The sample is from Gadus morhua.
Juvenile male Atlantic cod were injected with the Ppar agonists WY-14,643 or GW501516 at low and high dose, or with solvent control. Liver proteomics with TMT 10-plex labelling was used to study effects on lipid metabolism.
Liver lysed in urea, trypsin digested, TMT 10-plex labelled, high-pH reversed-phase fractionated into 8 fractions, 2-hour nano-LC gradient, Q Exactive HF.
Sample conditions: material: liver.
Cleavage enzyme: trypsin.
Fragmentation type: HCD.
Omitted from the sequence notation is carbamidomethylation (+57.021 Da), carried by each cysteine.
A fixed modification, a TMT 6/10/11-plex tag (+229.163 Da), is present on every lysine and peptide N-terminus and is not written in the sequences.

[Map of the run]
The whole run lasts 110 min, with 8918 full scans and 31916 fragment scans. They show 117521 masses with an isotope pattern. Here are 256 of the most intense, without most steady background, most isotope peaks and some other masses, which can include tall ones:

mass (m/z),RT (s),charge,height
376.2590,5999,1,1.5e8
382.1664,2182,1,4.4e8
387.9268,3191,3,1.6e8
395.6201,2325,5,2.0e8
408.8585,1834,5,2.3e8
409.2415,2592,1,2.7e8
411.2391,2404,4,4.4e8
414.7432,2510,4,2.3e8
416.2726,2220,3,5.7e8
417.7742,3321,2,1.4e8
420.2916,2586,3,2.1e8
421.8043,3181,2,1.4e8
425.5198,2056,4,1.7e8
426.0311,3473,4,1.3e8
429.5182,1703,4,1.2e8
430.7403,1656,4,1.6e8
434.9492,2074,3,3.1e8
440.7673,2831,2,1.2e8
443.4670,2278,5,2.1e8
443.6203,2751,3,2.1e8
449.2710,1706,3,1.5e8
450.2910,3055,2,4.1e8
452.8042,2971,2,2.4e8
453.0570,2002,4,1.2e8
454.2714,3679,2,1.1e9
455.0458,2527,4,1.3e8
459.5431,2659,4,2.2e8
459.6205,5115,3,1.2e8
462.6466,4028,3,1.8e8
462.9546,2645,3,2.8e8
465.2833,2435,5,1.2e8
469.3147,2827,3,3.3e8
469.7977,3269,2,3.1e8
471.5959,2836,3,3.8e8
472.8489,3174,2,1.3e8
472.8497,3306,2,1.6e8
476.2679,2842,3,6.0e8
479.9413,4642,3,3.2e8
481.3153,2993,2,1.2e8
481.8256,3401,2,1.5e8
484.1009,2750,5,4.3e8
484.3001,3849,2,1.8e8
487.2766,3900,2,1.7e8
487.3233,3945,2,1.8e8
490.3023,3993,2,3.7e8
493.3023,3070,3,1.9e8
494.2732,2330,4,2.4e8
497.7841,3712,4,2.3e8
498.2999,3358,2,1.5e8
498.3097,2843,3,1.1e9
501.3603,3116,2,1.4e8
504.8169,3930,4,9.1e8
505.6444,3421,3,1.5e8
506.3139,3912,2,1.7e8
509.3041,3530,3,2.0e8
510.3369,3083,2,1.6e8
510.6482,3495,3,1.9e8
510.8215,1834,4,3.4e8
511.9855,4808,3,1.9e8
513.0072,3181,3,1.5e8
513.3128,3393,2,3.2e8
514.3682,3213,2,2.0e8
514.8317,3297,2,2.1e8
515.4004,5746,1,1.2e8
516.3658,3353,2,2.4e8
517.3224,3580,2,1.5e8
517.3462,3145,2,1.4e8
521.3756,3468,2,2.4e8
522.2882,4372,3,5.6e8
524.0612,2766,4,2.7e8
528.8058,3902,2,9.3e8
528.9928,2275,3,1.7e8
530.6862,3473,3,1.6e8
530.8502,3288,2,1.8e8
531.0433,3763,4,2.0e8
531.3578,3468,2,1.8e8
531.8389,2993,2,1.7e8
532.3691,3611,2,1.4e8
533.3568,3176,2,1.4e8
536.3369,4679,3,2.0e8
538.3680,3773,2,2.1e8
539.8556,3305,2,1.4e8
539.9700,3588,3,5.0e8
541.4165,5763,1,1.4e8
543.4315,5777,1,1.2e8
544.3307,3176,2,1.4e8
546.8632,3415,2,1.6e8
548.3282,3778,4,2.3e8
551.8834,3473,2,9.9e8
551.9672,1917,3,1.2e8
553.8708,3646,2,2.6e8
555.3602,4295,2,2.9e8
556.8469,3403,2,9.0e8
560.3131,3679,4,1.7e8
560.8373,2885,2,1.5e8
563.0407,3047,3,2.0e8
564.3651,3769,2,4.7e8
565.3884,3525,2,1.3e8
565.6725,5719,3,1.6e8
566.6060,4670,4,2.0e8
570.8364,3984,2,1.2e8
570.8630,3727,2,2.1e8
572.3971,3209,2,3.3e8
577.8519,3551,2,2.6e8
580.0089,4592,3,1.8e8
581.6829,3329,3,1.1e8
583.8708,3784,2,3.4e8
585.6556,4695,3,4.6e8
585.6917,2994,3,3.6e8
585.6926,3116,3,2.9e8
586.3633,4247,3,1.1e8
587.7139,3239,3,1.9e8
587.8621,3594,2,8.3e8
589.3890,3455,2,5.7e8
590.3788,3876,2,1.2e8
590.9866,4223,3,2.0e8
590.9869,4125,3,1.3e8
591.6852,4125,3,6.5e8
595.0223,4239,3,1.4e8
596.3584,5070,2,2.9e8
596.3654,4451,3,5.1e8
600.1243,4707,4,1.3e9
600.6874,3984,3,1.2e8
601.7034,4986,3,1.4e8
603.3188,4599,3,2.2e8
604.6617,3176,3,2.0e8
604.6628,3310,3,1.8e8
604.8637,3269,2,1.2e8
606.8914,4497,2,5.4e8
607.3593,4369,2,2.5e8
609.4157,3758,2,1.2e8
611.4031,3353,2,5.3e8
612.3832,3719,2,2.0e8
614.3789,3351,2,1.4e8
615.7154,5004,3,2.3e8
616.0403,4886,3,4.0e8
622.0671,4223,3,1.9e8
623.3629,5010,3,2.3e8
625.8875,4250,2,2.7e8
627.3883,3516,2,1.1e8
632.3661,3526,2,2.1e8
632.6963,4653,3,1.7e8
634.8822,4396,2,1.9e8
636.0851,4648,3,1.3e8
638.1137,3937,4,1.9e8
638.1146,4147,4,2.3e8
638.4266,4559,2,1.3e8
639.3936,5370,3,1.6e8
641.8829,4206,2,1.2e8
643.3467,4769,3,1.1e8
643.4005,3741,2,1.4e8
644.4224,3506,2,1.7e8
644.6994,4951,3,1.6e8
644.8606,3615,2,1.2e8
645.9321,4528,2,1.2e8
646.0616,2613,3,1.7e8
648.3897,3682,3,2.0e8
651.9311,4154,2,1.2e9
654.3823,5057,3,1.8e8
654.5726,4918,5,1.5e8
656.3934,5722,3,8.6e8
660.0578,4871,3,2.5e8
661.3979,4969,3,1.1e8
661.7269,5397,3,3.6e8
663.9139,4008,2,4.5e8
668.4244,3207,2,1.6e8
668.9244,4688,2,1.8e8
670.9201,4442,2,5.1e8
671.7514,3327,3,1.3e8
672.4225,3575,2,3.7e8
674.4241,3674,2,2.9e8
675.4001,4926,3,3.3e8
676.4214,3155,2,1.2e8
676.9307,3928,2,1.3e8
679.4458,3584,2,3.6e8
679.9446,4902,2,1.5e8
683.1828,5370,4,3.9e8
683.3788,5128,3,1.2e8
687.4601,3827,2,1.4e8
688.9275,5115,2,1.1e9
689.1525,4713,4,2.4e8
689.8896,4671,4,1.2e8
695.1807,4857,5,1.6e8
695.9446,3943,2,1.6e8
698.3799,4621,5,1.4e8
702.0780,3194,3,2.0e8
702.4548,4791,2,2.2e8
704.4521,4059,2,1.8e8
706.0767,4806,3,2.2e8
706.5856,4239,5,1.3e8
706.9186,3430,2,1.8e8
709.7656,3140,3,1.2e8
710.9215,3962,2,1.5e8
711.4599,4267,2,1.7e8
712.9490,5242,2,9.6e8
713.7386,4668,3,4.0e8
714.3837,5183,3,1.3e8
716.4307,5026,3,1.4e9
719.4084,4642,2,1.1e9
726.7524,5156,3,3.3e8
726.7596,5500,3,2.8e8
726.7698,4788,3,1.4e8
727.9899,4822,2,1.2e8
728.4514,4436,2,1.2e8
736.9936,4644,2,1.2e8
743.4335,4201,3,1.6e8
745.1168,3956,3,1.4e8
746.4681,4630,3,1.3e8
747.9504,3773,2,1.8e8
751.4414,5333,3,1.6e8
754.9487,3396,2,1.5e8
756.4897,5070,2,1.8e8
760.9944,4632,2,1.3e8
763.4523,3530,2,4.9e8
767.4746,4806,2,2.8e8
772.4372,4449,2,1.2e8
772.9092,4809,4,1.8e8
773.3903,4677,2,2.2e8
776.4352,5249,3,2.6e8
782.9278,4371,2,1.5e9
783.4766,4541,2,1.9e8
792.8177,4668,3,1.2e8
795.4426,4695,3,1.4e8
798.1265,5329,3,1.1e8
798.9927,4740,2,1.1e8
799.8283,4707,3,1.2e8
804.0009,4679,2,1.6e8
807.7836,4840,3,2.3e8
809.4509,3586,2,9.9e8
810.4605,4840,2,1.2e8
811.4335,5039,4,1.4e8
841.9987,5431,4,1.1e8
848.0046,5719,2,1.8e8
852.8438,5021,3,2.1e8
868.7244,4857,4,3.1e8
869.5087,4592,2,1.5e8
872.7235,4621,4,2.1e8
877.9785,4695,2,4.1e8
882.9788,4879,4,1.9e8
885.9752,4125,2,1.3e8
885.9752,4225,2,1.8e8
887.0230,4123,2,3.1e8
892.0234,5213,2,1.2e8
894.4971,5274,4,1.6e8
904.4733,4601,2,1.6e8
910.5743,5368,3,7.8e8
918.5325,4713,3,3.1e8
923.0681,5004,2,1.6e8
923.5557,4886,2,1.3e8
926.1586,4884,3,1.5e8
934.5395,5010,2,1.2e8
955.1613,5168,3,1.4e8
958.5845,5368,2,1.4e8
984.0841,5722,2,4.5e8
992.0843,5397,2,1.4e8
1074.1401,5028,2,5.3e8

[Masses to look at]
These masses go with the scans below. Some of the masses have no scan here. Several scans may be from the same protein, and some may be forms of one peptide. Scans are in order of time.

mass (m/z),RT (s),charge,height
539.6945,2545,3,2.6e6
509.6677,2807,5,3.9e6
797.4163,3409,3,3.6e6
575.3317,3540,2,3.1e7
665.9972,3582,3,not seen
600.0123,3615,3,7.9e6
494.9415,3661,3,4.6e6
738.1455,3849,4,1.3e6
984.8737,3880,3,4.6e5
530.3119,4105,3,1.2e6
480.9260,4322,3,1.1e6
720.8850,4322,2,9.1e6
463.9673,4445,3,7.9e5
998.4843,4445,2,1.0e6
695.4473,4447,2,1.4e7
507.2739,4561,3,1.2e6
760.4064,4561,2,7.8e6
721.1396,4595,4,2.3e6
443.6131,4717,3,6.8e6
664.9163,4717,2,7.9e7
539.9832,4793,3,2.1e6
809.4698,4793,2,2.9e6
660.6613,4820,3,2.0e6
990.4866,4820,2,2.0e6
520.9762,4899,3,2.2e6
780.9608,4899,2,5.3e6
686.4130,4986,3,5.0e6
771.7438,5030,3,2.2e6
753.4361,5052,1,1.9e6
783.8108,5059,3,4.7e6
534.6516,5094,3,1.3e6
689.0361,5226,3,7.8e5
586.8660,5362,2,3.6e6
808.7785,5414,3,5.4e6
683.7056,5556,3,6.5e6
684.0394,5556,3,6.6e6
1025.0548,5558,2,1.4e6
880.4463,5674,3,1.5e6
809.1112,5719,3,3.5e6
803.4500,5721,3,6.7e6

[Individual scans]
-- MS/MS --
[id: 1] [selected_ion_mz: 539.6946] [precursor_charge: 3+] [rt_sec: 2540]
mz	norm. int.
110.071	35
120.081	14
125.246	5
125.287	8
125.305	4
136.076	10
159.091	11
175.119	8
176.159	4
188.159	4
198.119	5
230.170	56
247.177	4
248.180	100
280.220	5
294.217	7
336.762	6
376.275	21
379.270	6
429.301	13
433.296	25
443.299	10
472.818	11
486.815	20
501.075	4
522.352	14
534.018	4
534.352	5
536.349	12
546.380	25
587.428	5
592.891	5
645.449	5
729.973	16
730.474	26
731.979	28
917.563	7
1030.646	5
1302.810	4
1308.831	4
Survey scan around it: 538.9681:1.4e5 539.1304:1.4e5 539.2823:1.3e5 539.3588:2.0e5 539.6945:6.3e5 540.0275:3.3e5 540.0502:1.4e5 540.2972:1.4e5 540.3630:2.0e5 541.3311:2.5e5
Likeliest peptide: KIGQSVLGK
Match confidence: 99%
Alternatives: nothing close
Matched peaks: y1 = 376.275 | y2 = 433.296 | y3 = 546.380 | y4 = 645.449 | y7 = 917.563 | y8 = 1030.646 | b1 = 587.428 | b1 2+ = 294.217 | b3 2+ = 379.270 | b4 2+ = 443.299 | b5 2+ = 486.815 | b6 2+ = 536.349 | b7 2+ = 592.891 | precursor-NH3 3+ = 534.018 | whole tag = 230.170 | precursor-NH3 3+ iso1 = 534.352

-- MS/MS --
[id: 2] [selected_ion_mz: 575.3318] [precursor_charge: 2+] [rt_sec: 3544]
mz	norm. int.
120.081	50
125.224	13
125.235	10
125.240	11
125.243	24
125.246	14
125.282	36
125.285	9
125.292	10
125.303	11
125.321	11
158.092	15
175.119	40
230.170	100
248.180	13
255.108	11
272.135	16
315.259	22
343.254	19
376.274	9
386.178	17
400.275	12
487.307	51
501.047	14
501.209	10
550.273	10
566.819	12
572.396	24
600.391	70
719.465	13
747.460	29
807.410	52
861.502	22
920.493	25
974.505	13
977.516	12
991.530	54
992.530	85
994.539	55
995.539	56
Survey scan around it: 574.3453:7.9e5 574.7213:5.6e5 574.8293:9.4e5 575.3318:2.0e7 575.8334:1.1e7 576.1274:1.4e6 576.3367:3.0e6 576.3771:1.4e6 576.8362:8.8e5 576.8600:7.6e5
Likeliest peptide: LGSLFNNR
Match confidence: 99%
Alternatives: nothing close
Matched peaks: y1 = 175.119 | y4 = 550.273 | y7 = 807.410 | b1 = 343.254 | b2 = 400.275 | b3 = 487.307 | b4 = 600.391 | b5 = 747.460 | b6 = 861.502 | y1-NH3 = 158.092 | y2-NH3 = 272.135 | y3-NH3 = 386.178 | a1 = 315.259 | a4 = 572.396 | a5 = 719.465 | precursor-NH3 2+ = 566.819 | immonium F = 120.081 | whole tag = 230.170

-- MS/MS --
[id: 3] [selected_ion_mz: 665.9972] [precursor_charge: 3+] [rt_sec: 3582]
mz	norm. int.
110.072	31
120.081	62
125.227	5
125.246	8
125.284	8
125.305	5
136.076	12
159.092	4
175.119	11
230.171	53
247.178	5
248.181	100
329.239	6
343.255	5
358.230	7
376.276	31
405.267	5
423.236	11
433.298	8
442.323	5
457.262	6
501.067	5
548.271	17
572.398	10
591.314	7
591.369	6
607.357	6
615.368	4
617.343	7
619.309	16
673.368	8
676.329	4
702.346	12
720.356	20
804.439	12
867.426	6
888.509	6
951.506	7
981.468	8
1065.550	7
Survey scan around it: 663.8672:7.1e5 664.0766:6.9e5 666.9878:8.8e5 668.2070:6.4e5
Likeliest peptide: TGCATFNFNM(+15.99)ALFTR
Match confidence: 90%
Alternatives: nothing close
Matched peaks: y1 = 175.119 | y3 = 423.236 | y5 = 607.357 | b3 = 548.271 | b4 = 619.309 | b5 = 720.356 | b6 = 867.426 | b7 = 981.468 | y7-CH4SO = 804.439 | y8-CH4SO = 951.506 | y9-CH4SO = 1065.550 | b5-H2O = 702.346 | a4 = 591.314 | immonium F = 120.081 | whole tag = 230.171

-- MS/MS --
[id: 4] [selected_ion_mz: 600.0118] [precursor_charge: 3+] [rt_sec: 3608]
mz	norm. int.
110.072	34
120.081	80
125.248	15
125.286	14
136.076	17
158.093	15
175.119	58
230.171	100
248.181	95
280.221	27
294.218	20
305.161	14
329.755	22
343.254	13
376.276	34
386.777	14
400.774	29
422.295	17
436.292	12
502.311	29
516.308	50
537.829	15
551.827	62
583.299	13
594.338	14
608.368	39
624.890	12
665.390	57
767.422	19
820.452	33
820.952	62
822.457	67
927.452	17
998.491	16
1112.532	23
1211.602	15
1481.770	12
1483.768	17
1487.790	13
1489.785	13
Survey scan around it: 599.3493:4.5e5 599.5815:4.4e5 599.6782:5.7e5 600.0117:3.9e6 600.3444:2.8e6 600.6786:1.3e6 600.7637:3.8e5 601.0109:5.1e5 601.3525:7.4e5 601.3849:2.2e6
Likeliest peptide: KVNACALNFFR
Match confidence: 99%
Alternatives: nothing close
Matched peaks: y1 = 175.119 | y4 = 583.299 | y6 = 767.422 | y7 = 927.452 | y8 = 998.491 | y9 = 1112.532 | y10 = 1211.602 | b1 2+ = 294.218 | b3 2+ = 400.774 | b4 2+ = 436.292 | b5 2+ = 516.308 | b6 2+ = 551.827 | b7 2+ = 608.368 | b8 2+ = 665.390 | y1-NH3 = 158.093 | y2-NH3 = 305.161 | precursor-NH3 3+ = 594.338 | immonium F = 120.081 | whole tag = 230.171

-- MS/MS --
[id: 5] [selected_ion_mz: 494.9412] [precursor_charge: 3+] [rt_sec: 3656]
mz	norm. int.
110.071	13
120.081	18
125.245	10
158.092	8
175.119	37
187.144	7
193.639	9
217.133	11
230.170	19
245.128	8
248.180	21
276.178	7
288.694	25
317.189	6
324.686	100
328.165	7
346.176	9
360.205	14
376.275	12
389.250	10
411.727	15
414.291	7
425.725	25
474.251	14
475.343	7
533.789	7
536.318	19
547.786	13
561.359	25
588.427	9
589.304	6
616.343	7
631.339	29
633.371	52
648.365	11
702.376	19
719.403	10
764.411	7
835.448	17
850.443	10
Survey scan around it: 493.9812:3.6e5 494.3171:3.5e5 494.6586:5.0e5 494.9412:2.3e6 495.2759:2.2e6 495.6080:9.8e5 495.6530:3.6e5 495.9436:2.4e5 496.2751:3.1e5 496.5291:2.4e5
Likeliest peptide: RFDAMPFTLR
Match confidence: 99%
Alternatives: nothing close
Matched peaks: y1 = 175.119 | y3 = 389.250 | y4 = 536.318 | y5 = 633.371 | y5 2+ = 317.189 | y6 = 764.411 | y7 = 835.448 | b1 2+ = 193.639 | b3 = 648.365 | b3 2+ = 324.686 | b4 = 719.403 | b4 2+ = 360.205 | b5 = 850.443 | b5 2+ = 425.725 | b6 2+ = 474.251 | b7 2+ = 547.786 | y1-NH3 = 158.092 | y5-NH3 = 616.343 | b3-NH3 = 631.339 | b4-NH3 = 702.376 | b8-H2O 2+ = 589.304 | PF-CO internal = 217.133 | PF internal = 245.128 | PFT-H2O internal = 328.165 | PFT internal = 346.176 | immonium F = 120.081 | whole tag = 230.170

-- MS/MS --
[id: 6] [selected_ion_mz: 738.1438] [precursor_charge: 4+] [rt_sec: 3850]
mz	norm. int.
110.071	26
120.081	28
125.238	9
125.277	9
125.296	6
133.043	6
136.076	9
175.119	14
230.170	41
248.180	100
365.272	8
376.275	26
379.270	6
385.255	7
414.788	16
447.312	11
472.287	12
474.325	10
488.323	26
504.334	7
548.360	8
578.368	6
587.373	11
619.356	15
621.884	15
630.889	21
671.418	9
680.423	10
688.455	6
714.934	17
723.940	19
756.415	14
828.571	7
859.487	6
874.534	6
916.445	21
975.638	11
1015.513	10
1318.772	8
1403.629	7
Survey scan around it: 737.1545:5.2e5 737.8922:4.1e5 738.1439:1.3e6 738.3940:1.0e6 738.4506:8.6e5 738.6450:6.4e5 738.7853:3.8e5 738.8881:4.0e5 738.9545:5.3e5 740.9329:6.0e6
Likeliest peptide: KGIAFPTSVSVNNCVCHFSPLR via the M+1 peak
Match confidence: 90%
Alternatives: nothing close
Matched peaks: y1 = 175.119 | y3 = 385.255 | y4 = 472.287 | y5 = 619.356 | y6 = 756.415 | y7 = 916.445 | y8 = 1015.513 | y11 = 1403.629 | b3 2+ = 379.270 | b4 = 828.571 | b4 2+ = 414.788 | b5 = 975.638 | b5 2+ = 488.323 | b7 2+ = 587.373 | b8 2+ = 630.889 | b9 2+ = 680.423 | b10 2+ = 723.940 | b7-H2O 2+ = 578.368 | b8-H2O 2+ = 621.884 | b9-H2O 2+ = 671.418 | b10-H2O 2+ = 714.934 | immonium H = 110.071 | immonium F = 120.081 | immonium C(cam) = 133.043 | whole tag = 230.170

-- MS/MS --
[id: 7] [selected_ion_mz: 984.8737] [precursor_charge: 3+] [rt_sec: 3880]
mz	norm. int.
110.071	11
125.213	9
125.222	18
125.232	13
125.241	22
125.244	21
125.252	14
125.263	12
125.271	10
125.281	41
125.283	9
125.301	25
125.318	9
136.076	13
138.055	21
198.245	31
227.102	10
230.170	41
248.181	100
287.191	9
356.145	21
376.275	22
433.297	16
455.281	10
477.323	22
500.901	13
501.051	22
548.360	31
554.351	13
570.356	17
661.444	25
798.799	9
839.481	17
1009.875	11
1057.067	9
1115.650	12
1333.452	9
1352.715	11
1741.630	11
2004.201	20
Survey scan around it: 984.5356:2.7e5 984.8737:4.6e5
Likeliest peptide: unassigned

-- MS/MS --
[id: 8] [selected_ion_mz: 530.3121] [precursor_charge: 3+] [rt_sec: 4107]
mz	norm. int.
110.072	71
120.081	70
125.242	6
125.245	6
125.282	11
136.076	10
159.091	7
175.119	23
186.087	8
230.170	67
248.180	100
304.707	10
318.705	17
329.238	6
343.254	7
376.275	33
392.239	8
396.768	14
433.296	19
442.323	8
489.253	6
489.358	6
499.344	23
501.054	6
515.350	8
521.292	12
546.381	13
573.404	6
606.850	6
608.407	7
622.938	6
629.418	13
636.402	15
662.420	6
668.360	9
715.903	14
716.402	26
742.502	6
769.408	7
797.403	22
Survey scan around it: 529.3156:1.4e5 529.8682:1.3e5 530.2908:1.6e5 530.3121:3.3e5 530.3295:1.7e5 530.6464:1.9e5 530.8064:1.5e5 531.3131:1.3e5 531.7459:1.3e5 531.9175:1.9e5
Likeliest peptide: FGSFEIFKR
Match confidence: 75%
Alternatives: nothing close
Matched peaks: y1 = 175.119 | y4 2+ = 396.768 | y8 2+ = 606.850 | b3 = 521.292 | b4 = 668.360 | b5 = 797.403 | y2-NH3 = 515.350 | y3-NH3 = 662.420 | a5 = 769.408 | immonium F = 120.081 | whole tag = 230.170

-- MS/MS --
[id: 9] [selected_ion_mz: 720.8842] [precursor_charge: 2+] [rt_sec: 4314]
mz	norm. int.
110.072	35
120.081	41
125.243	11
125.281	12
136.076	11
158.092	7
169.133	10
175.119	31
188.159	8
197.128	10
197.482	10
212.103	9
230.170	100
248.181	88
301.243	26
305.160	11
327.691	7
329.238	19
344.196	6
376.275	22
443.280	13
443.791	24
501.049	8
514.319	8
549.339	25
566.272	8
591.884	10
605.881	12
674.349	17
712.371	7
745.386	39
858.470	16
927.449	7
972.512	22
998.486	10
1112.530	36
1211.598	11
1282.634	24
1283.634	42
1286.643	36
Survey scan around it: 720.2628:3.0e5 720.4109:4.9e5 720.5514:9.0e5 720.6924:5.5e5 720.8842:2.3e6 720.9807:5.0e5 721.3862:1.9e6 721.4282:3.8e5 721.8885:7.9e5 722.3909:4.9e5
Against scan 4, the neutral mass is about 357.26 Da lighter. Shared peaks include that scan's y1, y7, y8 and y9.
Likeliest peptide: VNACALNFFR
Match confidence: 99%
Alternatives: nothing close
Matched peaks: y1 = 175.119 | y7 = 927.449 | y8 = 998.486 | y9 = 1112.530 | b1 = 329.238 | b2 = 443.280 | b3 = 514.319 | b4 = 674.349 | b5 = 745.386 | b6 = 858.470 | b7 = 972.512 | y1-NH3 = 158.092 | y2-NH3 = 305.160 | y4-NH3 = 566.272 | a1 = 301.243 | precursor-NH3 2+ = 712.371 | immonium F = 120.081 | whole tag = 230.170

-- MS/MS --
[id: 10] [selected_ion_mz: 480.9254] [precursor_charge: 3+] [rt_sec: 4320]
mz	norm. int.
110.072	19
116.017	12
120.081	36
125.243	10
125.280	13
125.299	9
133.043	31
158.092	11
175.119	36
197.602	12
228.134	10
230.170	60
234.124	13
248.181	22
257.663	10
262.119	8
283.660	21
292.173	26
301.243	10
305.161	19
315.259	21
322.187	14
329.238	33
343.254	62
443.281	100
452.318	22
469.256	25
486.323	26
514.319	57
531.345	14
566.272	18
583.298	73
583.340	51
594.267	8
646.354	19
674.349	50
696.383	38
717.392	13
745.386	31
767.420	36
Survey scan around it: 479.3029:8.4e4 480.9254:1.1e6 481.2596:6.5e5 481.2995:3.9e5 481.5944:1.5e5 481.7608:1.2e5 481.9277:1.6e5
Same neutral mass as scan 9, in a different charge state and at about the same time. Recurring here: that scan's b1, b2, b3, b4, b5 and y1.
Likeliest peptide: VNACALNFFR
Match confidence: 99%
Alternatives: nothing close
Matched peaks: y1 = 175.119 | y2 = 322.187 | y3 = 469.256 | y4 = 583.298 | y5 = 696.383 | y6 = 767.420 | b1 = 329.238 | b2 = 443.281 | b3 = 514.319 | b4 = 674.349 | b5 = 745.386 | y1-NH3 = 158.092 | y2-NH3 = 305.161 | y4-NH3 = 566.272 | a1 = 301.243 | a3 = 486.323 | a4 = 646.354 | a5 = 717.392 | LN internal = 228.134 | NF-CO internal = 234.124 | NF internal = 262.119 | immonium F = 120.081 | immonium C(cam) = 133.043 | whole tag = 230.170

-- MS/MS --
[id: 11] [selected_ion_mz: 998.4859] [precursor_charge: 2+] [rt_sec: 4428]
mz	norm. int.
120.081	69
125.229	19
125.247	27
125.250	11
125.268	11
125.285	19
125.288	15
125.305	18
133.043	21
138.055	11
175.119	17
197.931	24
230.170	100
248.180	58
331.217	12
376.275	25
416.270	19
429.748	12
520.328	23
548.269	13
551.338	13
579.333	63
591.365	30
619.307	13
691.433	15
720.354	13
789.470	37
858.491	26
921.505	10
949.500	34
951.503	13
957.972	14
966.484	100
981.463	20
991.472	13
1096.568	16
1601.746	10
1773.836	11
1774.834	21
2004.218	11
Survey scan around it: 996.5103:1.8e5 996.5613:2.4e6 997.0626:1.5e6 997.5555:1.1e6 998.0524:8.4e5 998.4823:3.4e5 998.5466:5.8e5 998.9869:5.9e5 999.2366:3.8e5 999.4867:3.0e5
The same neutral mass as scan 3, in a different charge state, but 14 min later. Shared peaks include scan 3's b3, b4, b5, b7 and y1.
Likeliest peptide: TGCATFNFNM(+15.99)ALFTR
Match confidence: 90%
Alternatives: nothing close
Matched peaks: y1 = 175.119 | b1 = 331.217 | b3 = 548.269 | b4 = 619.307 | b5 = 720.354 | b7 = 981.463 | y8-CH4SO = 951.503 | y14-CH4SO = 1601.746 | precursor-CH4SO 2+ = 966.484 | immonium F = 120.081 | immonium C(cam) = 133.043 | whole tag = 230.170

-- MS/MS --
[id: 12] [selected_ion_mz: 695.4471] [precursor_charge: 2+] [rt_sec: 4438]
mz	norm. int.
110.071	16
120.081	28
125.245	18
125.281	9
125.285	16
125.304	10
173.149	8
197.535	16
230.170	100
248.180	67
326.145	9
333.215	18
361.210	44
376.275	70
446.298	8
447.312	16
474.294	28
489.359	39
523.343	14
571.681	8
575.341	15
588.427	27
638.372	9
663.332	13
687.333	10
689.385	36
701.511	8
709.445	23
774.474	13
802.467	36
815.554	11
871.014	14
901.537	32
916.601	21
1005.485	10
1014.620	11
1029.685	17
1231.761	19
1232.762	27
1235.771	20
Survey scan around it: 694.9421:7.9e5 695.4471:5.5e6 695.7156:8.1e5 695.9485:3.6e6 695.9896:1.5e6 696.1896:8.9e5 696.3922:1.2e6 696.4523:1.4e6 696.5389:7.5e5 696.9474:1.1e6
Likeliest peptide: MLTNLVLK
Match confidence: 99%
Alternatives: nothing close
Matched peaks: y1 = 376.275 | y2 = 489.359 | y3 = 588.427 | y4 = 701.511 | y5 = 815.554 | y6 = 916.601 | y7 = 1029.685 | b1 = 361.210 | b2 = 474.294 | b3 = 575.341 | b4 = 689.385 | b5 = 802.467 | b6 = 901.537 | b7 = 1014.620 | a1 = 333.215 | a2 = 446.298 | a5 = 774.474 | whole tag = 230.170

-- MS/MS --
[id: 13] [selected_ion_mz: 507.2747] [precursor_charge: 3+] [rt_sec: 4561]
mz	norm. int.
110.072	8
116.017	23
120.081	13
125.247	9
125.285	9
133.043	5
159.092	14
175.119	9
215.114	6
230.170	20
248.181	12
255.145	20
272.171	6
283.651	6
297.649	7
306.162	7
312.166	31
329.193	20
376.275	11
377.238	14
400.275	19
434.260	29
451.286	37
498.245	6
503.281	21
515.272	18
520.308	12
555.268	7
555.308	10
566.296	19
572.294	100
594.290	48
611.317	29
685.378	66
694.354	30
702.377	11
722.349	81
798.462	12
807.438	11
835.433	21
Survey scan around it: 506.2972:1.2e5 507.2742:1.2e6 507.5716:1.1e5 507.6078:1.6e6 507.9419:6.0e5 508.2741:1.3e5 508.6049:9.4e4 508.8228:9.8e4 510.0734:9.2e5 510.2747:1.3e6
Likeliest peptide: FGCQLLGWGPR
Match confidence: 99%
Alternatives: nothing close
Matched peaks: y1 = 175.119 | y2 = 272.171 | y3 = 329.193 | y4 = 515.272 | y5 = 572.294 | y6 = 685.378 | y7 = 798.462 | b1 = 377.238 | b2 = 434.260 | b3 = 594.290 | b4 = 722.349 | b5 = 835.433 | y2-NH3 = 255.145 | y3-NH3 = 312.166 | y4-NH3 = 498.245 | y5-NH3 = 555.268 | a3 = 566.296 | a4 = 694.354 | a5 = 807.438 | immonium F = 120.081 | immonium C(cam) = 133.043 | immonium W = 159.092 | whole tag = 230.170

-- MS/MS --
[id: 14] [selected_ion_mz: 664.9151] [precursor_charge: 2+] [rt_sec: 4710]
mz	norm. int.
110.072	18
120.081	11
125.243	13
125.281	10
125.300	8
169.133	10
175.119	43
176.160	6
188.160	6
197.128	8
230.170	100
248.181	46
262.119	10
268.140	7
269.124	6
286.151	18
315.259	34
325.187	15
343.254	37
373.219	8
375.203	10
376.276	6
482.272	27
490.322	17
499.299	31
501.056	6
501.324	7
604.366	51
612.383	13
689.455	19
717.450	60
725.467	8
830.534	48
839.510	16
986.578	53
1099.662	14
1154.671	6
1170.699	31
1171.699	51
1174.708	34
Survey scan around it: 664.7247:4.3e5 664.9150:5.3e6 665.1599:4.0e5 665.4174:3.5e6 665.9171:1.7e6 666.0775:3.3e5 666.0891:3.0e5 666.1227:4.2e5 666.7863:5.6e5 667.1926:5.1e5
Likeliest peptide: IFNLLPVQR
Match confidence: 99%
Alternatives: nothing close
Matched peaks: y1 = 175.119 | y4 = 499.299 | y5 = 612.383 | y6 = 725.467 | y7 = 839.510 | y8 = 986.578 | b1 = 343.254 | b2 = 490.322 | b3 = 604.366 | b4 = 717.450 | b5 = 830.534 | y2-NH3 = 286.151 | y4-NH3 = 482.272 | a1 = 315.259 | a4 = 689.455 | PV-CO internal = 169.133 | PV internal = 197.128 | FN internal = 262.119 | PVQ internal = 325.187 | FNL internal = 375.203 | immonium F = 120.081 | whole tag = 230.170

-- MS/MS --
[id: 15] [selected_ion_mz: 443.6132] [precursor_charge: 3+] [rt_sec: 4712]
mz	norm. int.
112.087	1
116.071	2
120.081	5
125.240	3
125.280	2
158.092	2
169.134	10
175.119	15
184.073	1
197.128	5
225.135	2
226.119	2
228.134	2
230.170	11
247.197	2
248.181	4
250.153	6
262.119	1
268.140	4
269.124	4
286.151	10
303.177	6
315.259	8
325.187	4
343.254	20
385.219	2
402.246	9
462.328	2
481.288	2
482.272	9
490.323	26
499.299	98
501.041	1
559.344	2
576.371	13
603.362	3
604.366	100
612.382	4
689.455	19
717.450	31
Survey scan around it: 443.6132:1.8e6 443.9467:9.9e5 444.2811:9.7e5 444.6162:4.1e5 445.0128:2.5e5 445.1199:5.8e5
Same neutral mass as scan 14, in a different charge state and at about the same time. The peaks in common include scan 14's b1, b2, b3, b4, y1, y4 and y5.
Likeliest peptide: IFNLLPVQR
Match confidence: 99%
Alternatives: nothing close
Matched peaks: y1 = 175.119 | y2 = 303.177 | y3 = 402.246 | y4 = 499.299 | y4 2+ = 250.153 | y5 = 612.382 | b1 = 343.254 | b2 = 490.323 | b3 = 604.366 | b4 = 717.450 | y1-NH3 = 158.092 | y2-NH3 = 286.151 | y3-NH3 = 385.219 | y4-H2O = 481.288 | y4-NH3 = 482.272 | a1 = 315.259 | a2 = 462.328 | a3 = 576.371 | a4 = 689.455 | PV-CO internal = 169.134 | PV internal = 197.128 | NL internal = 228.134 | FN internal = 262.119 | PVQ internal = 325.187 | immonium R-NH3 = 112.087 | immonium F = 120.081 | whole tag = 230.170

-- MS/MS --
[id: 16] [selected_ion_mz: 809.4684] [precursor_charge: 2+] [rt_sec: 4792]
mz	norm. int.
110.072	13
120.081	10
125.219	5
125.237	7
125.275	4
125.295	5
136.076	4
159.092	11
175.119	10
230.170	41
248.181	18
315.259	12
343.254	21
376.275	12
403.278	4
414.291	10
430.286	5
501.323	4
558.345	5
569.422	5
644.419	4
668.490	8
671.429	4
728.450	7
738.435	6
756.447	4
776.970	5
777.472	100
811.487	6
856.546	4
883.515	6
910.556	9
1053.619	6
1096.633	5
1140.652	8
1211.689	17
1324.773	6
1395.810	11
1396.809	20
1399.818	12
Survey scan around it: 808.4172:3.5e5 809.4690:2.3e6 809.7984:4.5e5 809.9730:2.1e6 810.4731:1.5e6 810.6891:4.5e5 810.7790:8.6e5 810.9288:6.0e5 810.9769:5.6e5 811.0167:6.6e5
Likeliest peptide: LASGLGM(+15.99)VWIIGR
Match confidence: 99%
Alternatives: nothing close
Matched peaks: y1 = 175.119 | b1 = 343.254 | b2 = 414.291 | b3 = 501.323 | b4 = 558.345 | b5 = 671.429 | b6 = 728.450 | y8-CH4SO = 883.515 | y10-CH4SO = 1053.619 | y11-CH4SO = 1140.652 | y12-CH4SO = 1211.689 | b7-CH4SO = 811.487 | b8-CH4SO = 910.556 | b9-CH4SO = 1096.633 | a1 = 315.259 | precursor-CH4SO 2+ = 777.472 | immonium W = 159.092 | whole tag = 230.170

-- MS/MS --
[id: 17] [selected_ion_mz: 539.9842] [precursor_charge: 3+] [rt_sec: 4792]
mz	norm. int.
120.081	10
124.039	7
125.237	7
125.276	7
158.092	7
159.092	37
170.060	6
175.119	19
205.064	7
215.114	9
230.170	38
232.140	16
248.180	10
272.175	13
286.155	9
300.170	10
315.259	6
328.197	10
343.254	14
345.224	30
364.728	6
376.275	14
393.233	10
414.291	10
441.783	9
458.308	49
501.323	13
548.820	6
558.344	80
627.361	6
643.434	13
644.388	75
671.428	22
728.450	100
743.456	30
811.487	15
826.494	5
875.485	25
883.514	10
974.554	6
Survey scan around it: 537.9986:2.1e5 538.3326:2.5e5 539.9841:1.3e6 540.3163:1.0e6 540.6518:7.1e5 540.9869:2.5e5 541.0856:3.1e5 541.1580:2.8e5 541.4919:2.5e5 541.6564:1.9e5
Same neutral mass as scan 16, at another charge and at about the same time. Recurring here: that scan's b1, b2, b3, b4, b5, b6 and y1.
Likeliest peptide: LASGLGM(+15.99)VWIIGR
Match confidence: 99%
Alternatives: nothing close
Matched peaks: y1 = 175.119 | y2 = 232.140 | y3 = 345.224 | y4 = 458.308 | y5 = 644.388 | y6 = 743.456 | b1 = 343.254 | b2 = 414.291 | b3 = 501.323 | b4 = 558.344 | b5 = 671.428 | b6 = 728.450 | b7 = 875.485 | b8 = 974.554 | y1-NH3 = 158.092 | y2-NH3 = 215.114 | y3-NH3 = 328.197 | y5-NH3 = 627.361 | y7-CH4SO = 826.494 | y8-CH4SO = 883.514 | b7-CH4SO = 811.487 | a1 = 315.259 | a5 = 643.434 | GM(+15.99) internal = 205.064 | WI-CO internal = 272.175 | VW internal = 286.155 | WI internal = 300.170 | immonium W = 159.092 | whole tag = 230.170

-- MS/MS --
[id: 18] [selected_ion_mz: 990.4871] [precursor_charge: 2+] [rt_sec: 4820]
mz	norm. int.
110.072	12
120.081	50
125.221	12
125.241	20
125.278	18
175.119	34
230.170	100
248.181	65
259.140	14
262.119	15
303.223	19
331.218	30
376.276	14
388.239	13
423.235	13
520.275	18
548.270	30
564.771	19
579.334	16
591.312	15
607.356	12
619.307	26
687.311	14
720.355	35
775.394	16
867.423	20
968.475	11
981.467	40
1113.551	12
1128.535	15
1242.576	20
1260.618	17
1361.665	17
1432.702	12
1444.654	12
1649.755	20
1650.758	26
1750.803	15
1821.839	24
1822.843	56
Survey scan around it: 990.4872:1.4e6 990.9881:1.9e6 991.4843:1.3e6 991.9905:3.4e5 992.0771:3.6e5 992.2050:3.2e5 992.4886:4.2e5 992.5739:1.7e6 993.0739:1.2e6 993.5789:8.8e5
Against scan 11, the neutral mass is about 16.00 Da lighter. The peaks in common include that scan's b1, b3, b4, b5, b7 and y1.
Likeliest peptide: TGCATFNFNMALFTR
Match confidence: 99%
Alternatives: nothing close
Matched peaks: y1 = 175.119 | y3 = 423.235 | y5 = 607.356 | y9 = 1113.551 | y10 = 1260.618 | y11 = 1361.665 | y12 = 1432.702 | y14 = 1649.755 | b1 = 331.218 | b2 = 388.239 | b3 = 548.270 | b4 = 619.307 | b5 = 720.355 | b6 = 867.423 | b7 = 981.467 | b8 = 1128.535 | b9 = 1242.576 | b11 = 1444.654 | y2-NH3 = 259.140 | a1 = 303.223 | a3 = 520.275 | a4 = 591.312 | FN internal = 262.119 | immonium F = 120.081 | whole tag = 230.170 | y14 iso1 = 1650.758

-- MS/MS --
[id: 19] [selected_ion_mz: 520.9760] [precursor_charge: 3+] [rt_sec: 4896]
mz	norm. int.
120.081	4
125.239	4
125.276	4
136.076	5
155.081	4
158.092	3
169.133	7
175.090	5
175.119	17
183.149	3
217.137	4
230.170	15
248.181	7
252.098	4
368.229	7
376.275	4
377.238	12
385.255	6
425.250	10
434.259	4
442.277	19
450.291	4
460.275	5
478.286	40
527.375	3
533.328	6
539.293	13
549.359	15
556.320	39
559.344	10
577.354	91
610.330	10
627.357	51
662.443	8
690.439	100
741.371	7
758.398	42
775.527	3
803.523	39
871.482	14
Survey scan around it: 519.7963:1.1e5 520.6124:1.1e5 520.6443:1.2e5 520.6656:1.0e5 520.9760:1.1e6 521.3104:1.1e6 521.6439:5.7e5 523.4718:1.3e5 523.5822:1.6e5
Likeliest peptide: FTVLLMANGPLR
Match confidence: 99%
Alternatives: nothing close
Matched peaks: y1 = 175.119 | y3 = 385.255 | y4 = 442.277 | y5 = 556.320 | y6 = 627.357 | y7 = 758.398 | y8 = 871.482 | b1 = 377.238 | b2 = 478.286 | b3 = 577.354 | b4 = 690.439 | b5 = 803.523 | y1-NH3 = 158.092 | y3-NH3 = 368.229 | y4-NH3 = 425.250 | y5-NH3 = 539.293 | y6-NH3 = 610.330 | y7-NH3 = 741.371 | b2-H2O = 460.275 | b3-H2O = 559.344 | a2 = 450.291 | a3 = 549.359 | a4 = 662.443 | a5 = 775.527 | GP internal = 155.081 | immonium F = 120.081 | whole tag = 230.170

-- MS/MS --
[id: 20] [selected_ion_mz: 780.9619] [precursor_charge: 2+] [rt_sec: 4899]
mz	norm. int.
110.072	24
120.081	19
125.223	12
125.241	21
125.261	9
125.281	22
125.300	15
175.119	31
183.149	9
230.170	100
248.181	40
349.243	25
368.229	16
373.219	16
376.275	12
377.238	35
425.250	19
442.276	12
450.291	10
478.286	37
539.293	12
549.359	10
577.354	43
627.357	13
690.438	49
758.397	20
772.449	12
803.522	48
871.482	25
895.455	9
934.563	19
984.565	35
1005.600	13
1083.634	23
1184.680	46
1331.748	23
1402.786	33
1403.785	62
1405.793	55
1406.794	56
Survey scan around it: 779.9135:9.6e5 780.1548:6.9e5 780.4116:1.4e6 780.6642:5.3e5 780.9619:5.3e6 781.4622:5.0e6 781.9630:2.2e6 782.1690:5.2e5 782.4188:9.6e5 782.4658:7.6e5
The same neutral mass as scan 19, at another charge and at about the same time. Recurring here: that scan's b3, b4, b5, y1, y4, y6, y7 and y8.
Likeliest peptide: FTVLLMANGPLR
Match confidence: 99%
Alternatives: nothing close
Matched peaks: y1 = 175.119 | y4 = 442.276 | y6 = 627.357 | y7 = 758.397 | y8 = 871.482 | y9 = 984.565 | y10 = 1083.634 | y11 = 1184.680 | b1 = 377.238 | b2 = 478.286 | b3 = 577.354 | b4 = 690.438 | b5 = 803.522 | b6 = 934.563 | b7 = 1005.600 | y3-NH3 = 368.229 | y4-NH3 = 425.250 | y5-NH3 = 539.293 | a1 = 349.243 | a2 = 450.291 | a3 = 549.359 | precursor-NH3 2+ = 772.449 | immonium F = 120.081 | whole tag = 230.170

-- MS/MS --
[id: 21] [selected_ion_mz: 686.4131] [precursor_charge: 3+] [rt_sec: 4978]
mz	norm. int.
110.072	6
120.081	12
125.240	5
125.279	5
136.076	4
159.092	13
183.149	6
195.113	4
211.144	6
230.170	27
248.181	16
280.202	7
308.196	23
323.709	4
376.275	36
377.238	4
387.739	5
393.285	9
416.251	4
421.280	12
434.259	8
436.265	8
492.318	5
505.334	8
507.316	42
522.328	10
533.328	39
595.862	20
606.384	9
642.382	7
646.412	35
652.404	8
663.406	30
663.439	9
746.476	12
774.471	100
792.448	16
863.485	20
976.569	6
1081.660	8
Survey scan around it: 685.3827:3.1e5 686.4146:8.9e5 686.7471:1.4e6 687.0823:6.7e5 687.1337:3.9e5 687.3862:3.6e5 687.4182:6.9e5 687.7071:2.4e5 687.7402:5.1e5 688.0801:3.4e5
Likeliest peptide: FGVLQPPLIAEGVMK
Match confidence: 99%
Alternatives: nothing close
Matched peaks: y1 = 376.275 | y2 = 507.316 | y3 = 606.384 | y4 = 663.406 | y5 = 792.448 | y6 = 863.485 | y7 = 976.569 | y10 2+ = 642.382 | b1 = 377.238 | b2 = 434.259 | b3 = 533.328 | b4 = 646.412 | b5 = 774.471 | b8 = 1081.660 | b2-H2O = 416.251 | a3 = 505.334 | a5 = 746.476 | PL-CO internal = 183.149 | PP internal = 195.113 | PL internal = 211.144 | PPL internal = 308.196 | PPLI internal = 421.280 | PPLIA internal = 492.318 | immonium F = 120.081 | whole tag = 230.170

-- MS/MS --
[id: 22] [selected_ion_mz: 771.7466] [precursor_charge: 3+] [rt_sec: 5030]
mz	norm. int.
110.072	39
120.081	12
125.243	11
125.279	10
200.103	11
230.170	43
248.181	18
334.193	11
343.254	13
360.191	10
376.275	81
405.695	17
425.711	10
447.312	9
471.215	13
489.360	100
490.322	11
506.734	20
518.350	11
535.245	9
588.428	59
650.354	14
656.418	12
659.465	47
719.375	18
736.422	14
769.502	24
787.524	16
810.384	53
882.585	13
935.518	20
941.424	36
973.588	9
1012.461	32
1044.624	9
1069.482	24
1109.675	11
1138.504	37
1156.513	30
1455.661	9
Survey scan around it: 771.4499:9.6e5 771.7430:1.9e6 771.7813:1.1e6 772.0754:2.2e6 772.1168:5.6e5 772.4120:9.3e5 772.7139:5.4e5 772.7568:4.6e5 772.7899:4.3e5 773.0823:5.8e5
Likeliest peptide: IFCCMAGSLADAQAVLK
Match confidence: 99%
Alternatives: nothing close
Matched peaks: y1 = 376.275 | y2 = 489.360 | y3 = 588.428 | y4 = 659.465 | y5 = 787.524 | y7 = 973.588 | y8 = 1044.624 | b1 = 343.254 | b2 = 490.322 | b3 = 650.354 | b4 = 810.384 | b5 = 941.424 | b6 = 1012.461 | b7 = 1069.482 | b8 = 1156.513 | b11 = 1455.661 | b8-H2O = 1138.504 | AQ internal = 200.103 | immonium F = 120.081 | whole tag = 230.170

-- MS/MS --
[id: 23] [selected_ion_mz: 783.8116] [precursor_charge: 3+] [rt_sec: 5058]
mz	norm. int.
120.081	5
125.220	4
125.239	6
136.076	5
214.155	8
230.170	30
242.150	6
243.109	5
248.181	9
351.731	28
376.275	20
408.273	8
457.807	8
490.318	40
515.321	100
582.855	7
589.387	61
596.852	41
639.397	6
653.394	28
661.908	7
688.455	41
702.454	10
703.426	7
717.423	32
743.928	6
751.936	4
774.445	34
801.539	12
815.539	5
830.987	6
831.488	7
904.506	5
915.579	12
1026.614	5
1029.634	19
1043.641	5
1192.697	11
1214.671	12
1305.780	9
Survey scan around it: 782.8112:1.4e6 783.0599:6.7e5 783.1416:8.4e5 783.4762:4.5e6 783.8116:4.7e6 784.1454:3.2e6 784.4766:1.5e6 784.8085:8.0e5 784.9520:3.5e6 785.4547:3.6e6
Likeliest peptide: KDIVDYLQNLVVNK via the M+1 peak
Match confidence: 99%
Alternatives: nothing close
Matched peaks: y1 = 376.275 | y2 = 490.318 | y3 = 589.387 | y4 = 688.455 | y5 = 801.539 | y6 = 915.579 | y7 = 1043.641 | b2 = 702.454 | b2 2+ = 351.731 | b3 = 815.539 | b3 2+ = 408.273 | b4 2+ = 457.807 | b5 = 1029.634 | b5 2+ = 515.321 | b6 = 1192.697 | b6 2+ = 596.852 | b7 = 1305.780 | b7 2+ = 653.394 | b8 2+ = 717.423 | b9 2+ = 774.445 | b10 2+ = 830.987 | y7-NH3 = 1026.614 | LQ-CO internal = 214.155 | LQ internal = 242.150 | QN internal = 243.109 | immonium Y = 136.076 | whole tag = 230.170 | b10 2+ iso1 = 831.488

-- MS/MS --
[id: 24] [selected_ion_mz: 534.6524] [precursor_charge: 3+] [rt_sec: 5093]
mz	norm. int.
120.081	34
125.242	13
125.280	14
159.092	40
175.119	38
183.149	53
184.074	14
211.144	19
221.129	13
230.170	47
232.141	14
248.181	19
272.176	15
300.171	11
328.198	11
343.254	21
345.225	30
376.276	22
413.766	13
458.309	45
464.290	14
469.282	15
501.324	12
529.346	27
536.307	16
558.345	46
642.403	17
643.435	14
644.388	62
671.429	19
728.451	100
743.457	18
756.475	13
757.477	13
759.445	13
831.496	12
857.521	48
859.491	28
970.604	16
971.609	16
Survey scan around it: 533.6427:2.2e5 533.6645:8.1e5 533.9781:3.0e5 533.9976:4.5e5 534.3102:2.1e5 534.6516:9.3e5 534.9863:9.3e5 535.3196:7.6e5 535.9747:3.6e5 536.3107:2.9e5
Relative to scan 16, the neutral mass is about 15.99 Da lighter. Shared peaks include that scan's b1, b3, b4, b5, b6 and y1.
Likeliest peptide: LASGLGMVWIIGR
Match confidence: 99%
Alternatives: nothing close
Matched peaks: y1 = 175.119 | y2 = 232.141 | y3 = 345.225 | y4 = 458.309 | y5 = 644.388 | y6 = 743.457 | b1 = 343.254 | b3 = 501.324 | b4 = 558.345 | b5 = 671.429 | b6 = 728.451 | b7 = 859.491 | y3-NH3 = 328.198 | a5 = 643.435 | a7 = 831.496 | WI-CO internal = 272.176 | WI internal = 300.171 | immonium W = 159.092 | whole tag = 230.170

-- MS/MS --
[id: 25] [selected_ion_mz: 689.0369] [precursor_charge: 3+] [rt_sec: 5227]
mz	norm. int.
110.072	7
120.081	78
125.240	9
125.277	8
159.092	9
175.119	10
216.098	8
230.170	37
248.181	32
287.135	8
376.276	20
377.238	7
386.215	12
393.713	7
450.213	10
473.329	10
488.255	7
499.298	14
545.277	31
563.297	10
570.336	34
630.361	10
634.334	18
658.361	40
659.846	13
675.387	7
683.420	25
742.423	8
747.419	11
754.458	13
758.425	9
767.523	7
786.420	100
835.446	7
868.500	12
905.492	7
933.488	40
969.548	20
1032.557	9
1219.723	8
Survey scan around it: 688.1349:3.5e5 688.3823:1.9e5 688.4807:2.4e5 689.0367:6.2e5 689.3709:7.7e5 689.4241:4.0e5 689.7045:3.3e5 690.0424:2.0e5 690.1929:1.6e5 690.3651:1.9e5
Likeliest peptide: EEGLQFVTNALALAM(+15.99)GR
Match confidence: 99%
Alternatives: nothing close
Matched peaks: y1 = 175.119 | y4 = 450.213 | y5 = 563.297 | y6 = 634.334 | y7 = 747.419 | b2 = 488.255 | b3 = 545.277 | b4 = 658.361 | b5 = 786.420 | b6 = 933.488 | b7 = 1032.557 | y4-CH4SO = 386.215 | y5-CH4SO = 499.298 | y6-CH4SO = 570.336 | y7-CH4SO = 683.420 | y8-CH4SO = 754.458 | y9-CH4SO = 868.500 | y10-CH4SO = 969.548 | a4 = 630.361 | a5 = 758.425 | a6 = 905.492 | TN internal = 216.098 | TNA internal = 287.135 | immonium F = 120.081 | whole tag = 230.170

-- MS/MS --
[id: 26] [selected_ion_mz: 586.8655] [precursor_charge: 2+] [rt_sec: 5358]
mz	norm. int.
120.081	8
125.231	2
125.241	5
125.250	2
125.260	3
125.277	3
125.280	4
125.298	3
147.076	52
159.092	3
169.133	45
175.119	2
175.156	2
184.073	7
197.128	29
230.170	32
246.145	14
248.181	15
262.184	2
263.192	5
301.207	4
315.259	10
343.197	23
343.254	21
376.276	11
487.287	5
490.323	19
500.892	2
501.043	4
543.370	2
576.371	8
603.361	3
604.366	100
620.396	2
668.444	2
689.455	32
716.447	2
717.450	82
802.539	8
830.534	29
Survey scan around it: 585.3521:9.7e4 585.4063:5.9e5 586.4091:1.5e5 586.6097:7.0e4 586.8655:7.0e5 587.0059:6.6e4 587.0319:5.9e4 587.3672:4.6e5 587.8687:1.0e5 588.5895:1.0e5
Compared with scan 14, this peptide measures about 156.10 Da lighter. Shared peaks include that scan's b1, b2, b3, b4 and b5. Moved by the same mass: scan 14's y4 to 343.197 (y3 here).
Likeliest peptide: IFNLLPVQ
Match confidence: 99%
Alternatives: nothing close
Matched peaks: y1 = 147.076 | y2 = 246.145 | y3 = 343.197 | b1 = 343.254 | b2 = 490.323 | b3 = 604.366 | b4 = 717.450 | b5 = 830.534 | a1 = 315.259 | a3 = 576.371 | a4 = 689.455 | a5 = 802.539 | PV-CO internal = 169.133 | PV internal = 197.128 | immonium F = 120.081 | whole tag = 230.170

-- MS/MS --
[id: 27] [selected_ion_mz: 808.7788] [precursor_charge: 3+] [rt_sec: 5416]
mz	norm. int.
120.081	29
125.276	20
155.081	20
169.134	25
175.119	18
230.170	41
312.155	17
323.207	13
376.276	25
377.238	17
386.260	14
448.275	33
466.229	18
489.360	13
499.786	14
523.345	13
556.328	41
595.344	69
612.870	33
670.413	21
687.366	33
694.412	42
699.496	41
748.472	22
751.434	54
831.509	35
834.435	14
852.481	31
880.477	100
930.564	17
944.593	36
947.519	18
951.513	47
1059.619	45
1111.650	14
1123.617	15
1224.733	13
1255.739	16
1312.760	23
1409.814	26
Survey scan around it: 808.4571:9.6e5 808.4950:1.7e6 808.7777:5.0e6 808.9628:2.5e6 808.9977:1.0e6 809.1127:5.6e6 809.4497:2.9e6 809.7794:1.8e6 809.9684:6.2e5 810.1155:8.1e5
Likeliest peptide: FAFVGEAPGPVDIM(+15.99)YLILAR
Match confidence: 99%
Alternatives: nothing close
Matched peaks: y1 = 175.119 | y6 = 748.472 | y9 = 1123.617 | b1 = 377.238 | b2 = 448.275 | b3 = 595.344 | b4 = 694.412 | b5 = 751.434 | b6 = 880.477 | b7 = 951.513 | y7-CH4SO = 831.509 | y8-CH4SO = 944.593 | y9-CH4SO = 1059.619 | y11-CH4SO = 1255.739 | y12-CH4SO = 1312.760 | y13-CH4SO = 1409.814 | a6 = 852.481 | PVD internal = 312.155 | PGPVD internal = 466.229 | immonium F = 120.081 | whole tag = 230.170

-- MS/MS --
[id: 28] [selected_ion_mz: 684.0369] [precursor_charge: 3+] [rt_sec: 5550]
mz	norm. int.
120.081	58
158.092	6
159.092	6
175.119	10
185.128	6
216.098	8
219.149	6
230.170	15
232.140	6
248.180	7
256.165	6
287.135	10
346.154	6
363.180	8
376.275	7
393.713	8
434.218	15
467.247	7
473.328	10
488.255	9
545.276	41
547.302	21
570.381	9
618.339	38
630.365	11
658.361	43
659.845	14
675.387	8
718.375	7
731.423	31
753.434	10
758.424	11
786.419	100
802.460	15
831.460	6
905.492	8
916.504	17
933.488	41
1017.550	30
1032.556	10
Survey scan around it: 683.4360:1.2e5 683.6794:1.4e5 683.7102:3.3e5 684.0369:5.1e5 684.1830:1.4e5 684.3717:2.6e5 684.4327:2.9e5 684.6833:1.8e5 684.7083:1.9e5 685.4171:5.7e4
Likeliest peptide: EEGLQFVTNALALAMGR via the M+1 peak
Match confidence: 99%
Alternatives: nothing close
Matched peaks: y1 = 175.119 | y2 = 232.140 | y3 = 363.180 | y4 = 434.218 | y5 = 547.302 | y6 = 618.339 | y7 = 731.423 | y8 = 802.460 | y9 = 916.504 | y10 = 1017.550 | b2 = 488.255 | b3 = 545.276 | b4 = 658.361 | b5 = 786.419 | b6 = 933.488 | b7 = 1032.556 | y1-NH3 = 158.092 | y3-NH3 = 346.154 | a4 = 630.365 | a5 = 758.424 | a6 = 905.492 | AL internal = 185.128 | TN internal = 216.098 | ALA internal = 256.165 | TNA internal = 287.135 | immonium F = 120.081 | whole tag = 230.170

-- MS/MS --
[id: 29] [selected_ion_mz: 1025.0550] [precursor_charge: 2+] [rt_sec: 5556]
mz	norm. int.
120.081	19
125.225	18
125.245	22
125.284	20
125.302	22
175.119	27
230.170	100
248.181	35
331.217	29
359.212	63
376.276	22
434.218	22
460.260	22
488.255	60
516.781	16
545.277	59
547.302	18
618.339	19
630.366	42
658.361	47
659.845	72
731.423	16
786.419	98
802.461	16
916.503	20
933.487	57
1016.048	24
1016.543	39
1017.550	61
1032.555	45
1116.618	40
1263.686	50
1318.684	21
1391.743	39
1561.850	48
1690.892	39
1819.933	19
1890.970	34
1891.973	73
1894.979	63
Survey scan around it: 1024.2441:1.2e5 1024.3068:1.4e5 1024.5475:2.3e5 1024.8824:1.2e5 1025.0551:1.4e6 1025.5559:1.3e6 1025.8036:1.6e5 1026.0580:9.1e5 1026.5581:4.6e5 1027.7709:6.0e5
Relative to scan 25, the neutral mass is about 15.99 Da lighter. Shared peaks include scan 25's b2, b3, b4, b5, b6, b7 and y1. Moved by the same mass: that scan's y4 to 434.218, y5 to 547.302, y6 to 618.339, y7 to 731.423.
Likeliest peptide: EEGLQFVTNALALAMGR
Match confidence: 99%
Alternatives: nothing close
Matched peaks: y1 = 175.119 | y4 = 434.218 | y5 = 547.302 | y6 = 618.339 | y7 = 731.423 | y8 = 802.461 | y9 = 916.503 | y10 = 1017.550 | y11 = 1116.618 | y12 = 1263.686 | y13 = 1391.743 | y15 = 1561.850 | y16 = 1690.892 | b1 = 359.212 | b2 = 488.255 | b3 = 545.277 | b4 = 658.361 | b5 = 786.419 | b6 = 933.487 | b7 = 1032.555 | b10 = 1318.684 | a1 = 331.217 | a2 = 460.260 | a4 = 630.366 | precursor-H2O 2+ = 1016.048 | precursor-NH3 2+ = 1016.543 | immonium F = 120.081 | whole tag = 230.170

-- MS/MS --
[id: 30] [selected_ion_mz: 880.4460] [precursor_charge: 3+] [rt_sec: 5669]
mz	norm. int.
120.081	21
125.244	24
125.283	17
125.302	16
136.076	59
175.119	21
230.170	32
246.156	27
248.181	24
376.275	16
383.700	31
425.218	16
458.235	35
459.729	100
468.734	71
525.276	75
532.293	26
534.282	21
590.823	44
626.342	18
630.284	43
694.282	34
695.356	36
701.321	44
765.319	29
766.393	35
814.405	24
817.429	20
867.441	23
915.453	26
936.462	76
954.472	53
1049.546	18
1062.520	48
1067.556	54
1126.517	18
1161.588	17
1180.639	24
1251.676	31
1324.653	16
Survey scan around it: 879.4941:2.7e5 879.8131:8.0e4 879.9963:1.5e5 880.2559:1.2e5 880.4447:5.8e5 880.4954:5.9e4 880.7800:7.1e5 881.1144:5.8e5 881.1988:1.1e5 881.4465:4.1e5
Likeliest peptide: SNTYATSLLAYVFTLAGDM(+15.99)EAR
Match confidence: 99%
Alternatives: nothing close
Matched peaks: y1 = 175.119 | y2 = 246.156 | y6 = 694.282 | y7 = 765.319 | y10 = 1126.517 | b3 = 532.293 | b4 = 695.356 | b5 = 766.393 | b6 = 867.441 | b7 = 954.472 | b8 = 1067.556 | b9 = 1180.639 | b10 = 1251.676 | y4-CH4SO = 458.235 | y6-CH4SO = 630.284 | y7-CH4SO = 701.321 | y8-CH4SO = 814.405 | y9-CH4SO = 915.453 | y10-CH4SO = 1062.520 | y11-CH4SO = 1161.588 | y12-CH4SO = 1324.653 | b7-H2O = 936.462 | b8-H2O = 1049.546 | immonium F = 120.081 | immonium Y = 136.076 | whole tag = 230.170

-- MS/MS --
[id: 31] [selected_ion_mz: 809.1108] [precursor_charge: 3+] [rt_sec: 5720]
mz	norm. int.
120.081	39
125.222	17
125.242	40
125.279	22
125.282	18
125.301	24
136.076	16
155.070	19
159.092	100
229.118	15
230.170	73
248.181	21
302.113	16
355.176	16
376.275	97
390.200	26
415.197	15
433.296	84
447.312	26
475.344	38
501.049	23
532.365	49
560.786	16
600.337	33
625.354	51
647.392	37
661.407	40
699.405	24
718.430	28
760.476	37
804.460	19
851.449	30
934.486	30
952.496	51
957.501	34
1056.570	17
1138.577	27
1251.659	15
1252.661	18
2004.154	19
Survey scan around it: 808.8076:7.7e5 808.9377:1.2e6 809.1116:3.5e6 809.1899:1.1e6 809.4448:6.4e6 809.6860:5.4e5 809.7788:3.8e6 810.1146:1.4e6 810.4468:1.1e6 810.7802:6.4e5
Likeliest peptide: TFFPETWLWDIVEVGK
Match confidence: 99%
Alternatives: nothing close
Matched peaks: y1 = 376.275 | y2 = 433.296 | y3 = 532.365 | y4 = 661.407 | y5 = 760.476 | b3 = 625.354 | b5 = 851.449 | b6 = 952.496 | b7 = 1138.577 | b8 = 1251.659 | b6-H2O = 934.486 | DI internal = 229.118 | WD internal = 302.113 | LWD internal = 415.197 | immonium F = 120.081 | immonium W = 159.092 | whole tag = 230.170 | b8 iso1 = 1252.661

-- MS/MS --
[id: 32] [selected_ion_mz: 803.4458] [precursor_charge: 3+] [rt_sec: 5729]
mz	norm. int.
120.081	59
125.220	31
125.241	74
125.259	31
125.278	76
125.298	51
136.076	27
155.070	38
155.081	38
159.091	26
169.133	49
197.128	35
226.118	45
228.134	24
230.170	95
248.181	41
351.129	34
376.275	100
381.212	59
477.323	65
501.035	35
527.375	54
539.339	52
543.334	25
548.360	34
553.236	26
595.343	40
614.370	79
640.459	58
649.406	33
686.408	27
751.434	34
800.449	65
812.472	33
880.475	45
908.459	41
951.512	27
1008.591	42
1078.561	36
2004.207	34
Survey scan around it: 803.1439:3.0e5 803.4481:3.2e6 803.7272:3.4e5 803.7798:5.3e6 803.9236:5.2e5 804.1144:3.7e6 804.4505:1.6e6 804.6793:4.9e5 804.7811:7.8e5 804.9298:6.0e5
Against scan 27, this peptide measures about 16.00 Da lighter. Recurring here: scan 27's b3, b5, b6 and b7.
Likeliest peptide: FAFVGEAPGPVDIMYLILAR
Match confidence: 60%
Alternatives: nothing close
Matched peaks: b3 = 595.343 | b5 = 751.434 | b6 = 880.475 | b7 = 951.512 | immonium F = 120.081 | immonium Y = 136.076 | whole tag = 230.170

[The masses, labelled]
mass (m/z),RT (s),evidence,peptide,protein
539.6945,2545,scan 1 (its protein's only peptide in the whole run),KIGQSVLGK,eef2k (rests on one peptide)
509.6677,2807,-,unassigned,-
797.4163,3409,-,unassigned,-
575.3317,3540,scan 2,LGSLFNNR,Alpha-2-macroglobulin-like (A0A8C5BZ34)
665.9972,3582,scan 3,TGCATFNFNM(+15.99)ALFTR,Alpha-2-macroglobulin-like (A0A8C5BZ34)
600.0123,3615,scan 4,KVNACALNFFR,NDUFA8
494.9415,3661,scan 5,RFDAMPFTLR,pa2g4b
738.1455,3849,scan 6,KGIAFPTSVSVNNCVCHFSPLR via the M+1 peak,pa2g4b
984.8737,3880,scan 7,unassigned,-
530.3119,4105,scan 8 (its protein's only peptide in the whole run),FGSFEIFKR (uncertain),"SELENOO, if the peptide is right (rests on one peptide)"
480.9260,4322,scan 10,VNACALNFFR,NDUFA8
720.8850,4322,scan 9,VNACALNFFR,NDUFA8
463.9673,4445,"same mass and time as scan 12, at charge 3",MLTNLVLK,Alpha-2-macroglobulin-like (A0A8C5BZ34)
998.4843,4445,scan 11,TGCATFNFNM(+15.99)ALFTR,Alpha-2-macroglobulin-like (A0A8C5BZ34)
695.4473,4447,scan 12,MLTNLVLK,Alpha-2-macroglobulin-like (A0A8C5BZ34)
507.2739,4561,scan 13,FGCQLLGWGPR,mgst3a
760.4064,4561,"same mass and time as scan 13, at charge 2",FGCQLLGWGPR,mgst3a
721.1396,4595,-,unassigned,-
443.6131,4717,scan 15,IFNLLPVQR,Alpha-2-macroglobulin-like (A0A8C5BZ34)
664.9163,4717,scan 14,IFNLLPVQR,Alpha-2-macroglobulin-like (A0A8C5BZ34)
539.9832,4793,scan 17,LASGLGM(+15.99)VWIIGR,mgst3a
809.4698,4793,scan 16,LASGLGM(+15.99)VWIIGR,mgst3a
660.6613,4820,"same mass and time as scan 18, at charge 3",TGCATFNFNMALFTR,Alpha-2-macroglobulin-like (A0A8C5BZ34)
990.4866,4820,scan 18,TGCATFNFNMALFTR,Alpha-2-macroglobulin-like (A0A8C5BZ34)
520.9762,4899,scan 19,FTVLLMANGPLR,pa2g4b
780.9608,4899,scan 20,FTVLLMANGPLR,pa2g4b
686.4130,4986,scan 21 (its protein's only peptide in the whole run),FGVLQPPLIAEGVMK,HPGD (rests on one peptide)
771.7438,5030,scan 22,IFCCMAGSLADAQAVLK,psmb12
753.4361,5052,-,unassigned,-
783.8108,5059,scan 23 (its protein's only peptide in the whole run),KDIVDYLQNLVVNK via the M+1 peak,eef2k (rests on one peptide)
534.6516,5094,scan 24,LASGLGMVWIIGR,mgst3a
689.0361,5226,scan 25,EEGLQFVTNALALAM(+15.99)GR,psmb12
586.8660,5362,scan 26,IFNLLPVQ,Alpha-2-macroglobulin-like (A0A8C5BZ34)
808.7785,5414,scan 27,FAFVGEAPGPVDIM(+15.99)YLILAR,Alpha-2-macroglobulin-like (A0A8C5BZ34)
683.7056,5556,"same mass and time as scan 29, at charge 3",EEGLQFVTNALALAMGR,psmb12
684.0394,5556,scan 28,EEGLQFVTNALALAMGR via the M+1 peak,psmb12
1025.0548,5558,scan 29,EEGLQFVTNALALAMGR,psmb12
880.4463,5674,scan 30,SNTYATSLLAYVFTLAGDM(+15.99)EAR,Alpha-2-macroglobulin-like (A0A8C5BZ34)
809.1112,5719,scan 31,TFFPETWLWDIVEVGK,Alpha-2-macroglobulin-like (A0A8C5BZ34)
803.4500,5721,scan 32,FAFVGEAPGPVDIMYLILAR (uncertain),"Alpha-2-macroglobulin-like (A0A8C5BZ34), if the peptide is right"

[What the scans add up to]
- Scans 1 and 23: 2 peptides of Eukaryotic elongation factor 2 kinase (eef2k, A0A8C5CDH3). These scans cover residues 59-72 and 550-558 of its 762 residues.
- Scans 2, 3, 11, 12, 14, 15, 18, 26, 27, 30 and 31: 8 peptides of Alpha-2-macroglobulin-like (LOC115560909, A0A8C5BZ34). These scans cover residues 304-318, 494-513, 630-638, 683-690, 742-757, 1087-1094 and 1140-1161 of its 1464 residues. Scan 32 may belong here too.
- Scans 4, 9 and 10: 2 peptides of NADH dehydrogenase [ubiquinone] 1 alpha subcomplex subunit 8 (NDUFA8, A0A8C5F933). These scans cover residues 62-72 of its 172 residues.
- Scans 5, 6, 19 and 20: 3 peptides of Proliferation-associated 2G4, b (pa2g4b, A0A8C5CTF8). These scans cover residues 72-93, 272-281 and 321-332 of its 392 residues.
- Scans 13, 16, 17 and 24: 2 peptides of Glutathione S-transferase 3, mitochondrial (mgst3a, A0A8C5F970). These scans cover residues 85-97 and 132-142 of its 150 residues.
- Scans 22, 25, 28 and 29: 2 peptides of Proteasome subunit beta (psmb12, A0A8C5F553). These scans cover residues 55-71 and 164-180 of its 214 residues.